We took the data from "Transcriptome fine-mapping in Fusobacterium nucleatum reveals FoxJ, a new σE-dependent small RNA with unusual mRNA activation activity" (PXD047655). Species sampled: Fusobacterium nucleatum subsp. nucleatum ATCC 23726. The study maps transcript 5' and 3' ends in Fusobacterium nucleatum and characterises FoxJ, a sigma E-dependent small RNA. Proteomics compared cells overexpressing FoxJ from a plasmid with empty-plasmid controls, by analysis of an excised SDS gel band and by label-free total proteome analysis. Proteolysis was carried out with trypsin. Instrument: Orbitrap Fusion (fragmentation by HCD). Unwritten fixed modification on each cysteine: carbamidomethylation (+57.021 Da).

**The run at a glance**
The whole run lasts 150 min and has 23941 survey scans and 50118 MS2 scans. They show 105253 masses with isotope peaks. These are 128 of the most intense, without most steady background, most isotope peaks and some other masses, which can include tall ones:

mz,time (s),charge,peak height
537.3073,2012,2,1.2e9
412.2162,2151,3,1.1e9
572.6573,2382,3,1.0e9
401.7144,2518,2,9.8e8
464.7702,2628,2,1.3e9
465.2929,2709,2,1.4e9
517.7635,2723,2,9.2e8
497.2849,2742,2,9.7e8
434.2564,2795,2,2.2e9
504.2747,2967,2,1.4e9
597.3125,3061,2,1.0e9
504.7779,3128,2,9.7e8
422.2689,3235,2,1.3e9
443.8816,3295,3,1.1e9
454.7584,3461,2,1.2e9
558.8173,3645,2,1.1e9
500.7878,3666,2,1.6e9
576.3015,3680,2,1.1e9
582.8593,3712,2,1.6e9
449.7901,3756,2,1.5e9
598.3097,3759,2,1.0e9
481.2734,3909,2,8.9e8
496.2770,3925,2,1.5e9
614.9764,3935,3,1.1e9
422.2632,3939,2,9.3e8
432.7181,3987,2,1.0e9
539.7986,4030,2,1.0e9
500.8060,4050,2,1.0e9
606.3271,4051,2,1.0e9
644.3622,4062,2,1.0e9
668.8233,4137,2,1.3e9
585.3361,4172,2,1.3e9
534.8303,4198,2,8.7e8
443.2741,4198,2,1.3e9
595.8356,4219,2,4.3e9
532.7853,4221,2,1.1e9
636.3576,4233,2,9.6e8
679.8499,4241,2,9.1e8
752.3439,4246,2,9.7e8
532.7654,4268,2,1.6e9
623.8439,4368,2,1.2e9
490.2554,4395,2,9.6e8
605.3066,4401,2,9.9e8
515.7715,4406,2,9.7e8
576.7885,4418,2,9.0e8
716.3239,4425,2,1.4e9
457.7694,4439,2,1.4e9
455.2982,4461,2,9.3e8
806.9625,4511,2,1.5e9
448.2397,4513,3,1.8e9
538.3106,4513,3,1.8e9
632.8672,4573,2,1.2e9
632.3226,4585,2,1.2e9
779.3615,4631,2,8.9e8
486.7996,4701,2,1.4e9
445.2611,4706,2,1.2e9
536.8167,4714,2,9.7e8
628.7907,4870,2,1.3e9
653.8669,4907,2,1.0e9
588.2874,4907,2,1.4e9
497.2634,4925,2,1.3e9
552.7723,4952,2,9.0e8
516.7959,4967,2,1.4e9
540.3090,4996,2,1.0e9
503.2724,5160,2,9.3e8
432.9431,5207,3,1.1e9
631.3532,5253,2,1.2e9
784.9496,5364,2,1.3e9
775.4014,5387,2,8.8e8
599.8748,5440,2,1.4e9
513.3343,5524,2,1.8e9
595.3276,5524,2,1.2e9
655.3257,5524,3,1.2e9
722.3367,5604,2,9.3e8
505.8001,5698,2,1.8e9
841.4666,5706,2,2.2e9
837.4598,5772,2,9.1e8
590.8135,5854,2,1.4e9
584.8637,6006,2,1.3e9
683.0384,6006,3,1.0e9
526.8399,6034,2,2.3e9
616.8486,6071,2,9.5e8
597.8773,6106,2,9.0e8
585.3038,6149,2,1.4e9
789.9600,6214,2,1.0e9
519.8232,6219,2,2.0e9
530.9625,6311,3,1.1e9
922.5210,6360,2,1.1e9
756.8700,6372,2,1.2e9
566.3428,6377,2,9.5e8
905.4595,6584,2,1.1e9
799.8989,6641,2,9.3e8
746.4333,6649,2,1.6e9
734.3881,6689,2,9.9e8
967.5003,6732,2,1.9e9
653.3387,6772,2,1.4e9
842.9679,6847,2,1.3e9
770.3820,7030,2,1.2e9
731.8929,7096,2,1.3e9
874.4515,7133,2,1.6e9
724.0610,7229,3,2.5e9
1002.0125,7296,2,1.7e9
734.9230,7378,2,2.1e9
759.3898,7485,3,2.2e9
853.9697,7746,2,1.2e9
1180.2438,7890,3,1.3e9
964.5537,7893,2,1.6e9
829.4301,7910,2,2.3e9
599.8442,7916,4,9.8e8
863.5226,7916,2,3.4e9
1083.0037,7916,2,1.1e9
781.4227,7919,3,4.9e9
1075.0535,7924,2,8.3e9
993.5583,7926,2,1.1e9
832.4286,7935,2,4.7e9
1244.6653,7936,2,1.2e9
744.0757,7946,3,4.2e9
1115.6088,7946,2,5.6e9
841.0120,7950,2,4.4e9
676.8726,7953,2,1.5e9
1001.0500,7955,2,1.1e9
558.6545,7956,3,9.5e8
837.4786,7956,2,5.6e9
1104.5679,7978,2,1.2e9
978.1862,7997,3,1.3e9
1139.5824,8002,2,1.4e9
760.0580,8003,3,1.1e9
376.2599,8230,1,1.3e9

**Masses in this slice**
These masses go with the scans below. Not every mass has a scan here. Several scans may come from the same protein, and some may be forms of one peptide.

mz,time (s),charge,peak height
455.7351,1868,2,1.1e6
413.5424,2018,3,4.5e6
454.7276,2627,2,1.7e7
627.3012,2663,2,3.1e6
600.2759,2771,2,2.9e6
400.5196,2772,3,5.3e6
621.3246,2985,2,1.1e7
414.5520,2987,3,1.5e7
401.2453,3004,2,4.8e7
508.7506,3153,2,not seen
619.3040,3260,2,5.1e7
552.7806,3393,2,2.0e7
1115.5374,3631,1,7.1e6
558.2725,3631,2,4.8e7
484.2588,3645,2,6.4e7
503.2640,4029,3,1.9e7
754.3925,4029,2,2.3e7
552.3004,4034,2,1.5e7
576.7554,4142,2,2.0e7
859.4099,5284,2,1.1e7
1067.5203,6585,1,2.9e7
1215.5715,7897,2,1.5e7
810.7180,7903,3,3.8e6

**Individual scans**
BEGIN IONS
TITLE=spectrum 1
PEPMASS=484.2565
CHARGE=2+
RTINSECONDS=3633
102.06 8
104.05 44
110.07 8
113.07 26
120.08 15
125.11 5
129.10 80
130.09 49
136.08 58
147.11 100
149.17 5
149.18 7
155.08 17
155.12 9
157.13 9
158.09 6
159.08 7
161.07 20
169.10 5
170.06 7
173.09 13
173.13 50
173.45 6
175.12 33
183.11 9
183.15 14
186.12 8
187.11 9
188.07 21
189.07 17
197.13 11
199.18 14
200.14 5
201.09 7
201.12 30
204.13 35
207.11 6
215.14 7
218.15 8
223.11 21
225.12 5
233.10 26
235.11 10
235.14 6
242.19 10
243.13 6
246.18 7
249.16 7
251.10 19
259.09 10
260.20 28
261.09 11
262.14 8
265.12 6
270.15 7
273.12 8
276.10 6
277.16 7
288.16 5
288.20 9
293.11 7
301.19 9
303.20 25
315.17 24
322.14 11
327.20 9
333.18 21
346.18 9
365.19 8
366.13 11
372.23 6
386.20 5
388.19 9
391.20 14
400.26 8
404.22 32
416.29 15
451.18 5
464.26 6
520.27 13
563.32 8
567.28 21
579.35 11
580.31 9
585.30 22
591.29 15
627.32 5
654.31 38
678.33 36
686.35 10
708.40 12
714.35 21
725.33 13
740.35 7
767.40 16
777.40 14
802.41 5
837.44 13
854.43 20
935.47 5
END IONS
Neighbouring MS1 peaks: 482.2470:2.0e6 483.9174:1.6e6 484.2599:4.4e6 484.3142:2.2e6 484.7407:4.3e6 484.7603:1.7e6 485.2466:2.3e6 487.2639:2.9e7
Proposed peptides:
1. LSLSYAEGK 0.50
2. ISLSYAEGK 0.50
Source protein: Organic solvent tolerance protein OstA (HMPREF0397_0253, D5RAL8)
Annotated peaks under the best match: [(147.11, "y1"), (129.10, "y1-H2O"), (136.08, "imm(Y)"), (173.13, "a2"), (130.09, "y1-NH3"), (654.31, "y6"), (204.13, "y2"), (404.22, "y4"), (201.12, "b2"), (315.17, "y3-H2O"), (333.18, "y3"), (567.28, "y5"), (854.43, "y8"), (767.40, "y7"), (322.14, "SYA internal"), (187.11, "y2-NH3"), (183.11, "b2-H2O"), (186.12, "y2-H2O"), (102.06, "imm(E)"), (270.15, "SLS-H2O internal"), (386.20, "y4-H2O"), (451.18, "SYAE internal"), (288.16, "SLS internal")]
Probable co-eluting peptide: MEEYLGVK/2 at m/z 484.74, with y2 246.18, b2 261.09, y3 303.20, y4 416.29, y5 579.35, y6 708.40, y7 837.44

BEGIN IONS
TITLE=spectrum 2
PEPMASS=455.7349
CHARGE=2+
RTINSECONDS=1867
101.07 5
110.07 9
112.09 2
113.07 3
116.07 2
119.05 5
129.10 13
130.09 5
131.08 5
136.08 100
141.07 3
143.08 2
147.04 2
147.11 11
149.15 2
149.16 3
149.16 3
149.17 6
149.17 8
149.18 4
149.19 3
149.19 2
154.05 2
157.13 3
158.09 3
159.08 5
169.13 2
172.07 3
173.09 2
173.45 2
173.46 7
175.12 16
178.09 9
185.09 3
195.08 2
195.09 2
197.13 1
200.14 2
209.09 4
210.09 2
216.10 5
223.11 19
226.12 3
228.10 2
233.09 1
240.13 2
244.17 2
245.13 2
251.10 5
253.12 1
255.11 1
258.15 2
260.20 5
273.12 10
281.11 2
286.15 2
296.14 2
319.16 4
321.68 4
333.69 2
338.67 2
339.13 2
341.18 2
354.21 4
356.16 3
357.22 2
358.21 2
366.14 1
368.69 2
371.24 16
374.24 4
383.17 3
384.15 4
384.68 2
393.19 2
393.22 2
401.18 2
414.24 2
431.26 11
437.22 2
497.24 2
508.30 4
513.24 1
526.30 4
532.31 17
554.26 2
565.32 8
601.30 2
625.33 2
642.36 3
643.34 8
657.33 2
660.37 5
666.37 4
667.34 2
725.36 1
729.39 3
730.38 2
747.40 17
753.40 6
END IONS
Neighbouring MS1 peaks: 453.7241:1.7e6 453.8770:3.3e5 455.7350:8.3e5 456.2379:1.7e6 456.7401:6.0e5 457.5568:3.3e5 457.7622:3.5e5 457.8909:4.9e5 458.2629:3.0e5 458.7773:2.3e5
Proposed peptides:
1. YSQTGNLK 0.99
Source protein: Organic solvent tolerance protein OstA (HMPREF0397_0253, D5RAL8)
Annotated peaks: [(136.08, "imm(Y)"), (223.11, "a2"), (532.31, "y5"), (747.40, "y7"), (129.10, "y1-H2O"), (431.26, "y4"), (147.11, "y1"), (273.12, "TGN internal"), (643.34, "y6-NH3"), (101.07, "imm(Q)"), (131.08, "TG-CO internal"), (260.20, "y2"), (216.10, "SQ internal"), (159.08, "TG internal"), (660.37, "y6"), (130.09, "y1-NH3"), (251.10, "b2"), (321.68, "y6-H2O++"), (374.24, "y3"), (172.07, "GN internal"), (642.36, "y6-H2O"), (729.39, "y7-H2O"), (141.07, "TG-H2O internal"), (414.24, "y4-NH3"), (730.38, "y7-NH3"), (401.18, "QTGN internal"), (258.15, "y5-NH3++"), (357.22, "y3-NH3"), (255.11, "TGN-H2O internal"), (233.09, "b2-H2O")]

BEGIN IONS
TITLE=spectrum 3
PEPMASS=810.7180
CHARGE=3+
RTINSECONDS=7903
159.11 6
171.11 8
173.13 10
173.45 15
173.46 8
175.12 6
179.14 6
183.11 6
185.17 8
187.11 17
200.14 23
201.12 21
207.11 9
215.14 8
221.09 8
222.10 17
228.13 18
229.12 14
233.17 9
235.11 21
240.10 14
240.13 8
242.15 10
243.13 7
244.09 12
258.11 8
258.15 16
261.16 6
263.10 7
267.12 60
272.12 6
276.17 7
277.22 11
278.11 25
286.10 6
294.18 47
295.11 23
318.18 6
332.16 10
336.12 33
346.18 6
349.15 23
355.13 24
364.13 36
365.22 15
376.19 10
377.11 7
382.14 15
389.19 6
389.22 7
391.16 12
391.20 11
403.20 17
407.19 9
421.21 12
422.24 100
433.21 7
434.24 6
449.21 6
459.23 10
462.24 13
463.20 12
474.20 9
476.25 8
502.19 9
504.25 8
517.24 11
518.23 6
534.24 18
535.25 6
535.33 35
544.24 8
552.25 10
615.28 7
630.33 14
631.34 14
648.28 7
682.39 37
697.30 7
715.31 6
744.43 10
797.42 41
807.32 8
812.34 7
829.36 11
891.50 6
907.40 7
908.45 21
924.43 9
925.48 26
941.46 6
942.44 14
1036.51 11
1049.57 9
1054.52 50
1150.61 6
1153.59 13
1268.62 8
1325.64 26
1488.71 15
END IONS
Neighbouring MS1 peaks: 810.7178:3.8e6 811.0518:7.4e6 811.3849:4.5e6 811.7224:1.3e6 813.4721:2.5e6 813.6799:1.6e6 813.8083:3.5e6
Proposed peptides:
1. MYSVAYNIYGDVEQDFIGAFK 0.99
Source protein: Organic solvent tolerance protein OstA (HMPREF0397_0253, D5RAL8)
Annotated peaks: [(422.24, "y4"), (267.12, "a2"), (1054.52, "y9"), (294.18, "y2"), (797.42, "y7"), (682.39, "y6"), (364.13, "b3-H2O"), (535.33, "y5"), (336.12, "YGD internal"), (925.48, "y8"), (1325.64, "y12"), (278.11, "YN internal"), (349.15, "AYN internal"), (295.11, "b2"), (200.14, "NI-CO internal"), (201.12, "VE-CO internal"), (908.45, "y8-NH3"), (235.11, "AY internal"), (534.24, "b5-H2O"), (228.13, "NI internal"), (187.11, "SV internal"), (258.15, "SVA internal"), (382.14, "b3"), (365.22, "y3"), (1488.71, "y13"), (229.12, "VE internal"), (240.10, "EQ-H2O internal"), (942.44, "b8"), (462.24, "AYNI internal"), (1153.59, "y10"), (421.21, "YSVA internal"), (391.16, "QDF internal"), (463.20, "b4-H2O"), (244.09, "QD internal"), (391.20, "YNI internal"), (1036.51, "y9-H2O"), (829.36, "b7"), (242.15, "IGA internal"), (552.25, "b5"), (376.19, "DFI internal"), (233.17, "FI-CO internal"), (207.11, "AY-CO internal"), (924.43, "b8-H2O"), (258.11, "EQ internal"), (221.09, "YG internal"), (171.11, "VA internal"), (1268.62, "y11"), (504.25, "QDFI internal"), (240.13, "SVA-H2O internal"), (276.17, "y2-H2O"), (263.10, "DF internal"), (812.34, "b7-NH3"), (697.30, "b6-H2O"), (389.22, "FIGA internal"), (433.21, "DFIG internal"), (183.11, "y3++"), (318.18, "FIG internal"), (159.11, "SV-CO internal"), (261.16, "FI internal"), (715.31, "b6"), (449.21, "IYGD internal"), (272.12, "GDV internal")]

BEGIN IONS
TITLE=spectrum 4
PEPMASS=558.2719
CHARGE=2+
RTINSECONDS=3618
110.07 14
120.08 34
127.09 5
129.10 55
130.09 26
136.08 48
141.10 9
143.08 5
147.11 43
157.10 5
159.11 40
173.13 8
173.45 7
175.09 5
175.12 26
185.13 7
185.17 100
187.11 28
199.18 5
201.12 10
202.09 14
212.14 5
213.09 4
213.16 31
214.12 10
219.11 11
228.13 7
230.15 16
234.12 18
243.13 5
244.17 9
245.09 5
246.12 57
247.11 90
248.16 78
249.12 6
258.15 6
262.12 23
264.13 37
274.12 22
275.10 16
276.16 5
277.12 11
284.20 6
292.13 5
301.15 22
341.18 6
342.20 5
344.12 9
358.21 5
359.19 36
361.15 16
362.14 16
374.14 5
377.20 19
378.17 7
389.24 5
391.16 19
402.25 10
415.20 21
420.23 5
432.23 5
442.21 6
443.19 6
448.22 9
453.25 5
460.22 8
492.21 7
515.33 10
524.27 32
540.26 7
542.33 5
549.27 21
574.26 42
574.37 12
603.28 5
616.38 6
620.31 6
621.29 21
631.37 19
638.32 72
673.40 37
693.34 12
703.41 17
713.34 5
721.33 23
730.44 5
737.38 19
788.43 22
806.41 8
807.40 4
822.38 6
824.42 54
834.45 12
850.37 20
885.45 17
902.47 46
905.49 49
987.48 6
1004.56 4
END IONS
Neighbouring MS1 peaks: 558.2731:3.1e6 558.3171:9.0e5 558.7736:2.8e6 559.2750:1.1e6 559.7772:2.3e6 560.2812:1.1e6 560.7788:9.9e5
Proposed peptides:
1. QYSVNFETK 0.99
Source protein: Organic solvent tolerance protein OstA (HMPREF0397_0253, D5RAL8)
Annotated peaks: [(248.16, "y2"), (638.32, "y5"), (129.10, "y1-H2O"), (824.42, "y7"), (136.08, "imm(Y)"), (147.11, "y1"), (574.26, "b5-H2O"), (159.11, "SV-CO internal"), (264.13, "a2"), (359.19, "y3-H2O"), (120.08, "imm(F)"), (524.27, "y4"), (187.11, "SV internal"), (130.09, "y1-NH3"), (262.12, "NF internal"), (721.33, "b6-H2O"), (274.12, "b2-H2O"), (301.15, "SVN internal"), (549.27, "precursor-H2O++"), (621.29, "y5-NH3"), (850.37, "b7-H2O"), (737.38, "y6"), (377.20, "y3"), (391.16, "NFE internal"), (234.12, "NF-CO internal"), (362.14, "b3-NH3"), (275.10, "b2-NH3"), (230.15, "y2-H2O"), (361.15, "b3-H2O"), (277.12, "FE internal"), (214.12, "VN internal"), (448.22, "SVNF internal"), (460.22, "b4-H2O"), (806.41, "y7-H2O"), (492.21, "NFET internal"), (378.17, "FET internal"), (620.31, "y5-H2O"), (249.12, "FE-CO internal"), (987.48, "y8"), (292.13, "b2"), (807.40, "y7-NH3")]

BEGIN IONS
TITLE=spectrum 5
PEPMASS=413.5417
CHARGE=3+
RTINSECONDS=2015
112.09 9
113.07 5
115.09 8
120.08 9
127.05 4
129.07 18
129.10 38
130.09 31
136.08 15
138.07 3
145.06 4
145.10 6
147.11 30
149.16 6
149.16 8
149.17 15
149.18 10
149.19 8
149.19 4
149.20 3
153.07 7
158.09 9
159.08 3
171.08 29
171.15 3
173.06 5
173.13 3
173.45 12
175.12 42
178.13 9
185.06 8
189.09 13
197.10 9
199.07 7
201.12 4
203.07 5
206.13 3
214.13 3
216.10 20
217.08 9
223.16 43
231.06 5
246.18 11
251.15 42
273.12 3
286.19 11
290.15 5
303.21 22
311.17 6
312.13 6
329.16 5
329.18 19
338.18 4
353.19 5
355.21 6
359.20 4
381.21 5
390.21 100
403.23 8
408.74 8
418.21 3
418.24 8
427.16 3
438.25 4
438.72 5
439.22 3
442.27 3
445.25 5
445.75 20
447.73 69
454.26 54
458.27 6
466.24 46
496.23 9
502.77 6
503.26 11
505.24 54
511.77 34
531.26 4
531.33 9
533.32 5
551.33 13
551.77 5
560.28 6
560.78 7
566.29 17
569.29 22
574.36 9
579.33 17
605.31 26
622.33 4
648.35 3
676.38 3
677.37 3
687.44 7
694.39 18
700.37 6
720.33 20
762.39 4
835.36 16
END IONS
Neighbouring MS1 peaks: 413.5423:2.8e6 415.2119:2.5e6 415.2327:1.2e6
Proposed peptides:
1. TDDGRYLDRK 0.99
Source protein: Organic solvent tolerance protein OstA (HMPREF0397_0253, D5RAL8)
Annotated peaks: [(454.26, "y7++"), (129.10, "y1-H2O"), (511.77, "y8++"), (130.09, "y1-NH3"), (147.11, "y1"), (569.29, "y9++"), (303.21, "y2"), (445.75, "y7-NH3++"), (694.39, "y5"), (136.08, "imm(Y)"), (189.09, "a2"), (286.19, "y2-NH3"), (503.26, "y8-NH3++"), (531.33, "y4"), (217.08, "b2"), (112.09, "imm(R-NH3)"), (418.24, "y3"), (560.78, "y9-NH3++"), (199.07, "b2-H2O"), (560.28, "y9-H2O++"), (502.77, "y8-H2O++"), (445.25, "y7-H2O++"), (329.16, "DGR internal"), (273.12, "b5++"), (676.38, "y5-H2O"), (677.37, "y5-NH3")]

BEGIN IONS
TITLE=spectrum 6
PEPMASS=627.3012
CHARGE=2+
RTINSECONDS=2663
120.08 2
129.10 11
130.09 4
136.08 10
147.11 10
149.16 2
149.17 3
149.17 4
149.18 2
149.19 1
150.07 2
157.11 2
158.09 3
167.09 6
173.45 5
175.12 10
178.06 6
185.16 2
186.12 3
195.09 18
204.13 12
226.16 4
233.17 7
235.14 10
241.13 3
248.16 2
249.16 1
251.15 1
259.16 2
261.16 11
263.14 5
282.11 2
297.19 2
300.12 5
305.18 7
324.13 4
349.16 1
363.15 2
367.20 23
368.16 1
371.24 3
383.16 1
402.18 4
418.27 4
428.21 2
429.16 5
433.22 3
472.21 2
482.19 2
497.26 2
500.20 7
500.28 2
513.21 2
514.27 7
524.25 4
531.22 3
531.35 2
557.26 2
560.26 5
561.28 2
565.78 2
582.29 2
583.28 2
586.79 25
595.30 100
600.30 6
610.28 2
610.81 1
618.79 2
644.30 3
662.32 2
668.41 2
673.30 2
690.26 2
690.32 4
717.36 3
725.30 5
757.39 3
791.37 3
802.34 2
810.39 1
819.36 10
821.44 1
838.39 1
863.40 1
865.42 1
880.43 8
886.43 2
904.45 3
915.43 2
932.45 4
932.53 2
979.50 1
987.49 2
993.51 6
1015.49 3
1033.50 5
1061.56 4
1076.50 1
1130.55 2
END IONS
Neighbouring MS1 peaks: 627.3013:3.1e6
Proposed peptides:
1. RFEQEELM(ox)R 0.90
Source protein: Organic solvent tolerance protein OstA (HMPREF0397_0253, D5RAL8)
Annotated peaks: [(595.30, "precursor-CH4SO++"), (175.12, "y1"), (819.36, "b6"), (1033.50, "y8-CH4SO"), (690.32, "b5"), (932.45, "b7"), (791.37, "a6"), (371.24, "y3-CH4SO"), (757.39, "y6-CH4SO"), (433.22, "b3"), (904.45, "a7"), (158.09, "y1-NH3"), (1015.49, "b8-CH4SO"), (886.43, "y7-CH4SO"), (802.34, "b6-NH3"), (120.08, "imm(F)"), (618.79, "precursor-NH3++"), (500.28, "y4-CH4SO"), (157.11, "y1-H2O"), (561.28, "b4"), (673.30, "b5-NH3"), (662.32, "a5"), (915.43, "b7-NH3")]

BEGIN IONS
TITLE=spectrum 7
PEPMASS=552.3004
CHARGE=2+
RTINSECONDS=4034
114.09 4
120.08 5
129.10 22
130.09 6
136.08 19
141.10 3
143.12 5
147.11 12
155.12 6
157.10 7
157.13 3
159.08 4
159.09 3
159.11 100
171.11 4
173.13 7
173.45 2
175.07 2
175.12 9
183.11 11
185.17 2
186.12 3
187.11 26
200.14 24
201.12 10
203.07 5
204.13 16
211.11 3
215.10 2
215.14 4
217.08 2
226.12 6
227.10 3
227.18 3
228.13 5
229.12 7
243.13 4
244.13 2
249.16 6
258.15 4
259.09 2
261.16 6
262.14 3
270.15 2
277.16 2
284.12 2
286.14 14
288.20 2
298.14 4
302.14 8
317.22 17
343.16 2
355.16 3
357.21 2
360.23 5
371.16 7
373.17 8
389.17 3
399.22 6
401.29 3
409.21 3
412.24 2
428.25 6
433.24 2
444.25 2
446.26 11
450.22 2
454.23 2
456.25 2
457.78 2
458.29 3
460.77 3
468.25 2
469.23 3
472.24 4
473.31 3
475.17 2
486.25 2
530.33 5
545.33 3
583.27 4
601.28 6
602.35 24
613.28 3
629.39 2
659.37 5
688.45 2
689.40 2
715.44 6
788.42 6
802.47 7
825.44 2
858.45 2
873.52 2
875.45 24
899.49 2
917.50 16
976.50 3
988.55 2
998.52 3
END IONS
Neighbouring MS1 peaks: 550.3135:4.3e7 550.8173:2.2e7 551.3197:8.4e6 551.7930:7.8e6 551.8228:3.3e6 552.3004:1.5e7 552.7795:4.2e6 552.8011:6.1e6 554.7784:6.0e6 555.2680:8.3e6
Proposed peptides:
1. SVDSIGVEIGK 0.99
Source protein: Organic solvent tolerance protein OstA (HMPREF0397_0253, D5RAL8)
Annotated peaks: [(159.11, "a2"), (187.11, "b2"), (602.35, "y6"), (129.10, "y1-H2O"), (317.22, "y3"), (917.50, "y9"), (204.13, "y2"), (147.11, "y1"), (446.26, "y4"), (183.11, "SI-H2O internal"), (201.12, "SI internal"), (302.14, "b3"), (802.47, "y8"), (173.13, "SI-CO internal"), (157.10, "GV internal"), (371.16, "b4-H2O"), (130.09, "y1-NH3"), (428.25, "y4-H2O"), (715.44, "y7"), (399.22, "IGVE internal"), (143.12, "IG-CO internal"), (203.07, "DS internal"), (215.14, "EI-CO internal"), (258.15, "SIG internal"), (171.11, "IG internal"), (243.13, "EI internal"), (389.17, "b4"), (545.33, "y5"), (186.12, "y2-H2O"), (899.49, "y9-H2O"), (357.21, "SIGV internal"), (215.10, "VD internal"), (175.07, "DS-CO internal"), (284.12, "b3-H2O")]
Probable co-eluting peptide: LDGSAALLVNK/2 at m/z 550.82, with b2 229.12, y2 261.16, b3 286.14, y3 360.23, b4 373.17, y4 473.31

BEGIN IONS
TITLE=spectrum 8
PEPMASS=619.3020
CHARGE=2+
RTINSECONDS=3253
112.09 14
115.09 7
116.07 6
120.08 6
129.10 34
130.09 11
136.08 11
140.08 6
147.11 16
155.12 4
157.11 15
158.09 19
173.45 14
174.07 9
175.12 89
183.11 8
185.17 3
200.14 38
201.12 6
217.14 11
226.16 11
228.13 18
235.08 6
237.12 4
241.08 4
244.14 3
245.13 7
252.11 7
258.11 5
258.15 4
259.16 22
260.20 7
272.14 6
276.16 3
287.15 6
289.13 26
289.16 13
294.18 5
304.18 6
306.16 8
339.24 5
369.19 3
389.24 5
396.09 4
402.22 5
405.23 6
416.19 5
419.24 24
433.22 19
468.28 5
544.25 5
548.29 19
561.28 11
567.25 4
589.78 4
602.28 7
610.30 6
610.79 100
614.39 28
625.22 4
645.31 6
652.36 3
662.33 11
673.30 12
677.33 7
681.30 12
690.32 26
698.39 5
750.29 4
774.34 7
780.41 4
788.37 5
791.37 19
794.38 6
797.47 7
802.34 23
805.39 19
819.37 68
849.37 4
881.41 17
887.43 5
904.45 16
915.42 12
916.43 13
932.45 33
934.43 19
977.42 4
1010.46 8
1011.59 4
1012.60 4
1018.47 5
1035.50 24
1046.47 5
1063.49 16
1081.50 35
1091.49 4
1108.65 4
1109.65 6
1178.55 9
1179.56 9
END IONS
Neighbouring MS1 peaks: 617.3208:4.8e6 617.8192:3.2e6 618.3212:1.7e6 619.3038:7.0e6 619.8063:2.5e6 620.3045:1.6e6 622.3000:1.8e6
Against scan 6, the neutral mass is about 16.00 Da lighter. The peaks in common include scan 6's b3, b4, b5, b6, b7 and y1.
Proposed peptides:
1. RFEQEELMR 0.99
Source protein: Organic solvent tolerance protein OstA (HMPREF0397_0253, D5RAL8)
Annotated peaks: [(610.79, "precursor-NH3++"), (175.12, "y1"), (819.37, "b6"), (1081.50, "y8"), (932.45, "b7"), (690.32, "b5"), (289.13, "y2-NH3"), (419.24, "y3"), (1035.50, "a8"), (802.34, "b6-NH3"), (934.43, "y7"), (548.29, "y4"), (791.37, "a6"), (433.22, "b3"), (158.09, "y1-NH3"), (805.39, "y6"), (1063.49, "b8"), (904.45, "a7"), (157.11, "y1-H2O"), (112.09, "imm(R-NH3)"), (916.43, "y7-H2O"), (673.30, "b5-NH3"), (915.42, "b7-NH3"), (217.14, "LM-CO internal"), (662.33, "a5"), (561.28, "b4"), (306.16, "y2"), (677.33, "y5"), (245.13, "LM internal"), (120.08, "imm(F)"), (610.30, "precursor-H2O++"), (287.15, "b2-NH3"), (405.23, "a3"), (272.14, "b4-H2O++"), (304.18, "b2"), (416.19, "b3-NH3"), (544.25, "b4-NH3"), (1046.47, "b8-NH3"), (402.22, "y3-NH3"), (258.11, "EQ internal"), (788.37, "y6-NH3")]
Probable co-eluting peptide: KPTIVQAIPNR/2 at m/z 618.88, with b2 226.16, y2 289.16, y6 698.39, y7 797.47, y9 1011.59, y10 1108.65

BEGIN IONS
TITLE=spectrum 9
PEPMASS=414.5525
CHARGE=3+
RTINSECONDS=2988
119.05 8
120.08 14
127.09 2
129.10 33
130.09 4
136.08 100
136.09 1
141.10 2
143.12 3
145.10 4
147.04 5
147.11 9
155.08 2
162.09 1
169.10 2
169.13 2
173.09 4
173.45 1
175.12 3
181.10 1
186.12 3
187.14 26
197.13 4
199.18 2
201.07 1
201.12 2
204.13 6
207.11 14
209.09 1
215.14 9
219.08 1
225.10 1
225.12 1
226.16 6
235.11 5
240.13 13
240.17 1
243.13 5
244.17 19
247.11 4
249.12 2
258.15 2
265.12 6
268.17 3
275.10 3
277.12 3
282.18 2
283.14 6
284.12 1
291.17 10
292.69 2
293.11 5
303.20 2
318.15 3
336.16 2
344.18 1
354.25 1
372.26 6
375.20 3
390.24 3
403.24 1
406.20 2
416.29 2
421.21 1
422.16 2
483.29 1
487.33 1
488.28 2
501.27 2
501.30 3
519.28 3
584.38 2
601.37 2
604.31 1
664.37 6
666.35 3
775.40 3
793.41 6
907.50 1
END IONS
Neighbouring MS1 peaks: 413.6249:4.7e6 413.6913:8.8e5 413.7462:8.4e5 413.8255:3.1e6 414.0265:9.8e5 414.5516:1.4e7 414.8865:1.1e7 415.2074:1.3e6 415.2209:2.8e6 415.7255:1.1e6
Proposed peptides:
1. YATLEYEKPK 0.99
Source protein: Organic solvent tolerance protein OstA (HMPREF0397_0253, D5RAL8)
Annotated peaks: [(136.08, "imm(Y)"), (129.10, "y1-H2O"), (187.14, "TL-CO internal"), (244.17, "y2"), (207.11, "a2"), (240.13, "EK-H2O internal"), (147.11, "y1"), (215.14, "TL internal"), (226.16, "y2-H2O"), (664.37, "y5"), (793.41, "y6"), (372.26, "y3"), (265.12, "EY-CO internal"), (243.13, "LE internal"), (235.11, "b2"), (293.11, "EY internal"), (130.09, "y1-NH3"), (145.10, "AT-CO internal"), (173.09, "AT internal"), (197.13, "TL-H2O internal"), (318.15, "b3-H2O"), (501.30, "y4"), (275.10, "EY-H2O internal"), (775.40, "y6-H2O"), (336.16, "b3"), (155.08, "AT-H2O internal"), (258.15, "EK internal"), (422.16, "EYE internal"), (406.20, "LEY internal"), (483.29, "y4-H2O"), (354.25, "y3-H2O"), (344.18, "TLE internal"), (421.21, "YEK internal"), (225.12, "LE-H2O internal")]
Probable co-eluting peptide: YFEVSGK/2 at m/z 415.21, with y2 204.13, y3 291.17, y4 390.24, y5 519.28, y6 666.35

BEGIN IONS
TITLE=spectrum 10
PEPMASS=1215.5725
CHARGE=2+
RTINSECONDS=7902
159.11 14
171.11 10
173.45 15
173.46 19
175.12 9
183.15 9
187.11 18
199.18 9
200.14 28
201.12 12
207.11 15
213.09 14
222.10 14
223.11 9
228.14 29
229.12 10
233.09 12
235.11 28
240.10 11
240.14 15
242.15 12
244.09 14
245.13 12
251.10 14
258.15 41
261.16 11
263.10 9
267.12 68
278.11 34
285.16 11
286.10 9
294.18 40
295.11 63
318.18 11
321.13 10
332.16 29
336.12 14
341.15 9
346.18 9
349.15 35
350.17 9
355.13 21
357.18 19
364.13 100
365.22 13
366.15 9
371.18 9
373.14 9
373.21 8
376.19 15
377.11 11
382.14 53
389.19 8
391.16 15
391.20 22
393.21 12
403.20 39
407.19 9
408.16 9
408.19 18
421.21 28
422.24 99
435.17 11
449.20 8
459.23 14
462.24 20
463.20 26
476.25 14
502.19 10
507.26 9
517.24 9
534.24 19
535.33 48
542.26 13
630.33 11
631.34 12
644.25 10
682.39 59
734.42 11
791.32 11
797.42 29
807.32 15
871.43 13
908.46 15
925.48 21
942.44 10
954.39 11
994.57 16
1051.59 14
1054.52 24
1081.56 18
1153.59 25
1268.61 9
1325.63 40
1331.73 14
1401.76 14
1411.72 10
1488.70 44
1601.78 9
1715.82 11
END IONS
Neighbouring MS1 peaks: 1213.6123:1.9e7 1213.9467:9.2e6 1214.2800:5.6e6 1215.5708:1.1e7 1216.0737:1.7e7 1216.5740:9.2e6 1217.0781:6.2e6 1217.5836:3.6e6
Same neutral mass as scan 3, in a different charge state and at about the same time. Recurring here: scan 3's y6, y7, y8, y9, y10, y11, y12 and y13.
Proposed peptides:
1. MYSVAYNIYGDVEQDFIGAFK 0.99
Source protein: Organic solvent tolerance protein OstA (HMPREF0397_0253, D5RAL8)
Annotated peaks: [(364.13, "b3-H2O"), (422.24, "y4"), (267.12, "a2"), (295.11, "b2"), (682.39, "y6"), (382.14, "b3"), (535.33, "y5"), (1488.70, "y13"), (258.15, "SVA internal"), (294.18, "y2"), (1325.63, "y12"), (349.15, "AYN internal"), (278.11, "YN internal"), (797.42, "y7"), (228.14, "NI internal"), (332.16, "YSV-H2O internal"), (200.14, "NI-CO internal"), (421.21, "YSVA internal"), (235.11, "AY internal"), (463.20, "b4-H2O"), (1153.59, "y10"), (1054.52, "y9"), (391.20, "YNI internal"), (355.13, "EQD-H2O internal"), (925.48, "y8"), (462.24, "AYNI internal"), (534.24, "b5-H2O"), (357.18, "VEQ internal"), (187.11, "SV internal"), (240.14, "SVA-H2O internal"), (908.46, "y8-NH3"), (376.19, "DFI internal"), (391.16, "QDF internal"), (207.11, "AY-CO internal"), (159.11, "SV-CO internal"), (244.09, "QD internal"), (251.10, "YS internal"), (336.12, "YGD internal"), (365.22, "y3"), (201.12, "VE-CO internal"), (233.09, "YS-H2O internal"), (242.15, "IGA internal"), (261.16, "FI internal"), (318.18, "FIG internal"), (1715.82, "y15"), (229.12, "VE internal"), (942.44, "b8"), (171.11, "VA internal"), (263.10, "DF internal"), (223.11, "YS-CO internal"), (350.17, "YSV internal"), (1601.78, "y14"), (1268.61, "y11"), (373.14, "EQD internal"), (449.20, "IYGD internal")]

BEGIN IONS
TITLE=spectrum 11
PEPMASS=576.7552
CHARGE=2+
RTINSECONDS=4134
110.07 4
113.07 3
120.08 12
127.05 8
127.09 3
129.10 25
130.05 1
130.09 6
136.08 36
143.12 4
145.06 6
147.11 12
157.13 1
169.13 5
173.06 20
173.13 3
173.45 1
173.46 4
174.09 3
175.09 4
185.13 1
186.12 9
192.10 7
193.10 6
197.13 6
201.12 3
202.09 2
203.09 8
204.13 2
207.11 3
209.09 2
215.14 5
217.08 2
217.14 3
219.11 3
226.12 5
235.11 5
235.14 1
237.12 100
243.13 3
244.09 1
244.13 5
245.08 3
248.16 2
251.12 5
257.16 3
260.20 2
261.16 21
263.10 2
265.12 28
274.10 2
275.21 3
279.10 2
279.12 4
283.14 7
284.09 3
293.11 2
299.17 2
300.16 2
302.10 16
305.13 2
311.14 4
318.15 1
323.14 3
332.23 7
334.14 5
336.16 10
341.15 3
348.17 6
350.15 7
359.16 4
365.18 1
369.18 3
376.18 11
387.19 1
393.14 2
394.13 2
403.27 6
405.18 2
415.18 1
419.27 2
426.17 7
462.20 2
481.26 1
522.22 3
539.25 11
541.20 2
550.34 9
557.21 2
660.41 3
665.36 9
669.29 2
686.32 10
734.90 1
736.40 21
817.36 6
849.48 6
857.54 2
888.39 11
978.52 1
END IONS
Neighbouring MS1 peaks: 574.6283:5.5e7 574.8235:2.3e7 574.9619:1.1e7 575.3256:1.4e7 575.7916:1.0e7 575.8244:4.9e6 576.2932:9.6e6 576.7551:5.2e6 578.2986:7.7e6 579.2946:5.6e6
Proposed peptides:
1. TYAMFYDNK 0.99
Source protein: Organic solvent tolerance protein OstA (HMPREF0397_0253, D5RAL8)
Annotated peaks: [(237.12, "a2"), (136.08, "imm(Y)"), (265.12, "b2"), (129.10, "y1-H2O"), (261.16, "y2"), (147.11, "y1"), (120.08, "imm(F)"), (539.25, "y4"), (376.18, "y3"), (888.39, "y7"), (686.32, "y5"), (336.16, "b3"), (203.09, "AM internal"), (283.14, "FY-CO internal"), (350.15, "AMF internal"), (426.17, "FYD internal"), (817.36, "y6"), (130.09, "y1-NH3"), (251.12, "MF-CO internal"), (244.13, "y2-NH3"), (235.11, "YA internal"), (359.16, "y3-NH3"), (279.12, "MF internal"), (311.14, "FY internal"), (175.09, "AM-CO internal"), (207.11, "YA-CO internal"), (522.22, "y4-NH3"), (279.10, "YD internal"), (393.14, "YDN internal"), (669.29, "y5-NH3"), (557.21, "MFYD internal"), (318.15, "b3-H2O")]

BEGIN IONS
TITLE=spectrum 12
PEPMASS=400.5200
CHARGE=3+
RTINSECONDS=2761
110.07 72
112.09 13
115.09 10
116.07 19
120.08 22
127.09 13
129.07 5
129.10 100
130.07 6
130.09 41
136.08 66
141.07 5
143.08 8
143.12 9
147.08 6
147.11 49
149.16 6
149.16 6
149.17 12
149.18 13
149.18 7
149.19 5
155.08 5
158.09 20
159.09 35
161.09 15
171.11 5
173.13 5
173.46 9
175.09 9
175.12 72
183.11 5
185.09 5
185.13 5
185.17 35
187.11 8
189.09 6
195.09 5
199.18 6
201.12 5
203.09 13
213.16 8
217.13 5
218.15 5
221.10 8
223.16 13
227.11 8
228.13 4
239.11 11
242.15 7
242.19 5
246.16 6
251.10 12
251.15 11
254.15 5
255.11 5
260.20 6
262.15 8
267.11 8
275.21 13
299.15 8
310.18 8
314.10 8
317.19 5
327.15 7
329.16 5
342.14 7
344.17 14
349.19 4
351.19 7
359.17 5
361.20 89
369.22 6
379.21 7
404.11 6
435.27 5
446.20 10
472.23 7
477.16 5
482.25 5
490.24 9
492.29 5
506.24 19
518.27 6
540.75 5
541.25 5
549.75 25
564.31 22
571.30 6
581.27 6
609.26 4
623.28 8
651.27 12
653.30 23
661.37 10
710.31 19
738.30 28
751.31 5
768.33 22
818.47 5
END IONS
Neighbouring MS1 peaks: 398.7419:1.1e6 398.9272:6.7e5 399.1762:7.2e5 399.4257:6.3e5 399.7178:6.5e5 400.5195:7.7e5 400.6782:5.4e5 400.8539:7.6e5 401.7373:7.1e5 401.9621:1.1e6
Proposed peptides:
1. TSSRDYEWR 0.99
Source protein: Organic solvent tolerance protein OstA (HMPREF0397_0253, D5RAL8)
Annotated peaks: [(361.20, "y2"), (175.12, "y1"), (136.08, "imm(Y)"), (159.09, "imm(W)"), (549.75, "y8++"), (653.30, "y4"), (768.33, "y5"), (158.09, "y1-NH3"), (710.31, "b6"), (506.24, "y7++"), (161.09, "a2"), (344.17, "y2-NH3"), (112.09, "imm(R-NH3)"), (446.20, "SSRD internal"), (490.24, "y3"), (472.23, "y3-H2O"), (189.09, "b2"), (541.25, "y8-H2O++ 13C"), (359.17, "SRD internal"), (540.75, "y8-H2O++"), (751.31, "y5-NH3")]

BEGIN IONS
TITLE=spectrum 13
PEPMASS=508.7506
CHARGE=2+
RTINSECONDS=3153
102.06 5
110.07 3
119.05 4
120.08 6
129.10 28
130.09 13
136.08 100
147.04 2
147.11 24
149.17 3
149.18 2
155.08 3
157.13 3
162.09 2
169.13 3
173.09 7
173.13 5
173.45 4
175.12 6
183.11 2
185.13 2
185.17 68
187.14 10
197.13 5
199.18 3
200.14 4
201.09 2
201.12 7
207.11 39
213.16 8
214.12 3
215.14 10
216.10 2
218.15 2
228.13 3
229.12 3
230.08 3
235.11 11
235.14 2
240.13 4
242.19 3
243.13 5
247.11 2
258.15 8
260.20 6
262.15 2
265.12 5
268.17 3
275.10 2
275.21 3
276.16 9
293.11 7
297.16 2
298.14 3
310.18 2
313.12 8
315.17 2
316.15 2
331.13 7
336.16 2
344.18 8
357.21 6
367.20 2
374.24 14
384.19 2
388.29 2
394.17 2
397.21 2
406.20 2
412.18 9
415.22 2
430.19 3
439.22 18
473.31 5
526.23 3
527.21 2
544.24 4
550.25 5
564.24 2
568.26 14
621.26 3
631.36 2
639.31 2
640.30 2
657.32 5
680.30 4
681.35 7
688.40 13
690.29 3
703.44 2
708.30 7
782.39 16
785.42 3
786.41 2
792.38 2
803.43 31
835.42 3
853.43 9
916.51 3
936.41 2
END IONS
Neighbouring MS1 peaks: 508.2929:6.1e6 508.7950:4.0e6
Compared with scan 9, this peptide measures about 225.15 Da lighter. Shared peaks include scan 9's b2, b3 and y1. Shifted by that mass: that scan's y4 to 276.16 (y2 here), y5 to 439.22 (y3 here), y6 to 568.26 (y4 here).
Proposed peptides:
1. YATLEYEK 0.99
Source protein: Organic solvent tolerance protein OstA (HMPREF0397_0253, D5RAL8)
Annotated peaks: [(136.08, "imm(Y)"), (207.11, "a2"), (129.10, "y1-H2O"), (147.11, "y1"), (439.22, "y3"), (782.39, "y6"), (568.26, "y4"), (130.09, "y1-NH3"), (235.11, "b2"), (853.43, "y7"), (276.16, "y2"), (344.18, "TLE internal"), (258.15, "y2-H2O"), (681.35, "y5"), (102.06, "imm(E)"), (550.25, "y4-H2O"), (835.42, "y7-H2O"), (415.22, "ATLE internal"), (406.20, "LEY internal"), (336.16, "b3")]

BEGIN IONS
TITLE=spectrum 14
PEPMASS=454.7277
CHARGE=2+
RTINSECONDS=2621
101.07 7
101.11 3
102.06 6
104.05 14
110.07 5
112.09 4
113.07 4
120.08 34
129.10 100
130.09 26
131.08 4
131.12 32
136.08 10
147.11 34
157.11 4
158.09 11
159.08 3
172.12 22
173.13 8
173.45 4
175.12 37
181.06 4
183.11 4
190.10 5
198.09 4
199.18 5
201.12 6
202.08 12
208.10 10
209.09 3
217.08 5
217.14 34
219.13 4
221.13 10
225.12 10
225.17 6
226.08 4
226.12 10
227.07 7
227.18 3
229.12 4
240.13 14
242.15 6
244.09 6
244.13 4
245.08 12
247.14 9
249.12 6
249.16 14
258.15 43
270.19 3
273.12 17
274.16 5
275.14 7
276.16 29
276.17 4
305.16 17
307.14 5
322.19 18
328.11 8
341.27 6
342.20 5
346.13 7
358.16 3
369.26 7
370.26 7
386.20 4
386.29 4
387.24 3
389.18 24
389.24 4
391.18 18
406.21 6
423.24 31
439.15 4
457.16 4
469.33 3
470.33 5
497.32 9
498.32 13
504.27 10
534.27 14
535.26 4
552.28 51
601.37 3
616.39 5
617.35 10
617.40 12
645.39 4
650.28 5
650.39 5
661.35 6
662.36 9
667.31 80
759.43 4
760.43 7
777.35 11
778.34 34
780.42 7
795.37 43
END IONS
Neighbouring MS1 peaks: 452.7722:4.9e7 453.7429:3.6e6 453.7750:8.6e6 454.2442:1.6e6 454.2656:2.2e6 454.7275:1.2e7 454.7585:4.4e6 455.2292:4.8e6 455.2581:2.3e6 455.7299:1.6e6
Proposed peptides:
1. IQDETFR 0.99
Source protein: Organic solvent tolerance protein OstA (HMPREF0397_0253, D5RAL8)
Annotated peaks: [(667.31, "y5"), (552.28, "y4"), (795.37, "y6"), (175.12, "y1"), (120.08, "imm(F)"), (778.34, "y6-NH3"), (423.24, "y3"), (389.18, "y6-H2O++"), (322.19, "y2"), (305.16, "y2-NH3"), (534.27, "y4-H2O"), (777.35, "y6-H2O"), (158.09, "y1-NH3"), (225.12, "b2-NH3"), (328.11, "DET-H2O internal"), (346.13, "DET internal"), (101.07, "imm(Q)"), (102.06, "imm(E)"), (406.21, "y3-NH3"), (242.15, "b2"), (650.28, "y5-NH3"), (535.26, "y4-NH3"), (112.09, "imm(R-NH3)"), (157.11, "y1-H2O")]

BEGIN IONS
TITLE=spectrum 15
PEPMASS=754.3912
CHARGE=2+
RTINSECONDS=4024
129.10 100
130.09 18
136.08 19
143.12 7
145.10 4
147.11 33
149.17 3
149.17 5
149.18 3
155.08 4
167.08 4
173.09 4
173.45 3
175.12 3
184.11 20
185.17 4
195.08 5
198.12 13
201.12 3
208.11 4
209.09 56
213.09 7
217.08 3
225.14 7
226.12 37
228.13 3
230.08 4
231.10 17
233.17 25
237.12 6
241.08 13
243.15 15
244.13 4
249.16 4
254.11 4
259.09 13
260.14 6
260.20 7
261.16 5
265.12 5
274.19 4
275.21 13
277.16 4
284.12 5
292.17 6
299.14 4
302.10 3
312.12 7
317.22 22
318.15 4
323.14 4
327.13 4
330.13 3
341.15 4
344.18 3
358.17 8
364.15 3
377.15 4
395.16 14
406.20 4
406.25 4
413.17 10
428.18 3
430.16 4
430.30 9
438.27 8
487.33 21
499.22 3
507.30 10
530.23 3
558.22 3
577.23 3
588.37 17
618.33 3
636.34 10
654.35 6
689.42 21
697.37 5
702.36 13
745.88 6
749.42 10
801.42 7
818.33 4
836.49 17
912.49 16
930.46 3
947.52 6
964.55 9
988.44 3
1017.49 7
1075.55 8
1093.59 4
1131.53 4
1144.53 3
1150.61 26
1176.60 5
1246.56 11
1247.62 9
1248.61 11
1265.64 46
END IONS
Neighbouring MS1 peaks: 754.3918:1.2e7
Proposed peptides:
1. NKN(deam)GEQFTTGLGIK 0.99
Source protein: Organic solvent tolerance protein OstA (HMPREF0397_0253, D5RAL8)
Annotated peaks: [(129.10, "y1-H2O"), (1265.64, "y12"), (226.12, "b2-NH3"), (147.11, "y1"), (1150.61, "y11"), (317.22, "y3"), (689.42, "y7"), (487.33, "y5"), (130.09, "y1-NH3"), (836.49, "y8"), (588.37, "y6"), (243.15, "b2"), (1248.61, "y12-NH3"), (964.55, "y9"), (430.30, "y4"), (358.17, "b3"), (260.20, "y2"), (225.14, "b2-H2O"), (947.52, "y9-NH3"), (745.88, "precursor-NH3++"), (697.37, "y13++"), (1093.59, "y10"), (430.16, "N(deam)GEQ internal"), (341.15, "b3-NH3"), (302.10, "N(deam)GE internal"), (228.13, "GLG internal")]

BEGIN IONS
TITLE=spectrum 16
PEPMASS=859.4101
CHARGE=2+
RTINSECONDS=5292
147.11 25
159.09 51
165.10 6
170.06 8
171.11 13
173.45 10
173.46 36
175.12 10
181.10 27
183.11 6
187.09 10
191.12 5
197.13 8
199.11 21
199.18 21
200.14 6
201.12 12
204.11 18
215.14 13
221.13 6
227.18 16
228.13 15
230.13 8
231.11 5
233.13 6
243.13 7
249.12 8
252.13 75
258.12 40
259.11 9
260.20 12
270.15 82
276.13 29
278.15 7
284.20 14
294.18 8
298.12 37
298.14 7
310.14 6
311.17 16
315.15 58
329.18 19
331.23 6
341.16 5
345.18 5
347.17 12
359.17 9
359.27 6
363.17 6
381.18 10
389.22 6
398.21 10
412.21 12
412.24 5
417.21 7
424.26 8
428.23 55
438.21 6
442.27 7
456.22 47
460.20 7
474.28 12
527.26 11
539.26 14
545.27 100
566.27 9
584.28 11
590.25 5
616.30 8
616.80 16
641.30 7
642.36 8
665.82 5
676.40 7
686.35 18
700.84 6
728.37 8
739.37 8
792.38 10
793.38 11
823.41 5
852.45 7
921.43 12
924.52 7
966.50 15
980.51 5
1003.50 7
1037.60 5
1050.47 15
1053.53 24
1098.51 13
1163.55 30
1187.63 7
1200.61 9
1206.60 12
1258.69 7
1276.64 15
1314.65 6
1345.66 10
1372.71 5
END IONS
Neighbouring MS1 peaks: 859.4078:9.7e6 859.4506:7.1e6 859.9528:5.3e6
Proposed peptides:
1. DSLSNFSGGLTVSYNR as its M+1 isotope 0.75
2. DSLSN(deam)FSGGLTVSYNR 0.10
Source protein: Organic solvent tolerance protein OstA (HMPREF0397_0253, D5RAL8)
Annotated peaks under the best match: [(1053.53, "y10"), (966.50, "y9"), (539.26, "y4"), (527.26, "y10++"), (175.12, "y1"), (792.38, "y15-H2O++"), (1200.61, "y11"), (739.37, "y6"), (852.45, "y7"), (298.14, "b3-H2O"), (1314.65, "y12")]

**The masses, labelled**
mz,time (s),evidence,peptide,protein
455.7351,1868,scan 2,YSQTGNLK,Organic solvent tolerance protein OstA (D5RAL8)
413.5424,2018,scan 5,TDDGRYLDRK,Organic solvent tolerance protein OstA (D5RAL8)
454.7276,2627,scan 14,IQDETFR,Organic solvent tolerance protein OstA (D5RAL8)
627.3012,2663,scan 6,RFEQEELM(ox)R,Organic solvent tolerance protein OstA (D5RAL8)
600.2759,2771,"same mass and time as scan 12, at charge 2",TSSRDYEWR,Organic solvent tolerance protein OstA (D5RAL8)
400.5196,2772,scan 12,TSSRDYEWR,Organic solvent tolerance protein OstA (D5RAL8)
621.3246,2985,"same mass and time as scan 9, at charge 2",YATLEYEKPK,Organic solvent tolerance protein OstA (D5RAL8)
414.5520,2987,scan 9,YATLEYEKPK,Organic solvent tolerance protein OstA (D5RAL8)
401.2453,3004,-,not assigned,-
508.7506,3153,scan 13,YATLEYEK,Organic solvent tolerance protein OstA (D5RAL8)
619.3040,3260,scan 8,RFEQEELMR,Organic solvent tolerance protein OstA (D5RAL8)
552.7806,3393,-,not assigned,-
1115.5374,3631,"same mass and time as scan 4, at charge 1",QYSVNFETK,Organic solvent tolerance protein OstA (D5RAL8)
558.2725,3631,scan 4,QYSVNFETK,Organic solvent tolerance protein OstA (D5RAL8)
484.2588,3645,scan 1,LSLSYAEGK (I or L uncertain),Organic solvent tolerance protein OstA (D5RAL8)
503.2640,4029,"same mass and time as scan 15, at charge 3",NKN(deam)GEQFTTGLGIK,Organic solvent tolerance protein OstA (D5RAL8)
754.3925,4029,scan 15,NKN(deam)GEQFTTGLGIK,Organic solvent tolerance protein OstA (D5RAL8)
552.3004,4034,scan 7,SVDSIGVEIGK,Organic solvent tolerance protein OstA (D5RAL8)
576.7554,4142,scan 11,TYAMFYDNK,Organic solvent tolerance protein OstA (D5RAL8)
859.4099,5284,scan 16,DSLSNFSGGLTVSYNR as its M+1 isotope (uncertain),Organic solvent tolerance protein OstA (D5RAL8)
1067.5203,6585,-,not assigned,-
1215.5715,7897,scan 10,MYSVAYNIYGDVEQDFIGAFK,Organic solvent tolerance protein OstA (D5RAL8)
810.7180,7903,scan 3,MYSVAYNIYGDVEQDFIGAFK,Organic solvent tolerance protein OstA (D5RAL8)

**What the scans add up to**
- Scans 1, 2, 3, 4, 5, 6, 7, 8, 9, 10, 11, 12, 13, 14, 15 and 16: 14 peptides of Organic solvent tolerance protein OstA (HMPREF0397_0253, D5RAL8). These scans cover residues 748-761, 795-803, 847-855, 860-869, 872-892, 921-939, 969-975, 996-1019, 1067-1075, 1087-1097 and 1114-1122 of its 1168 residues.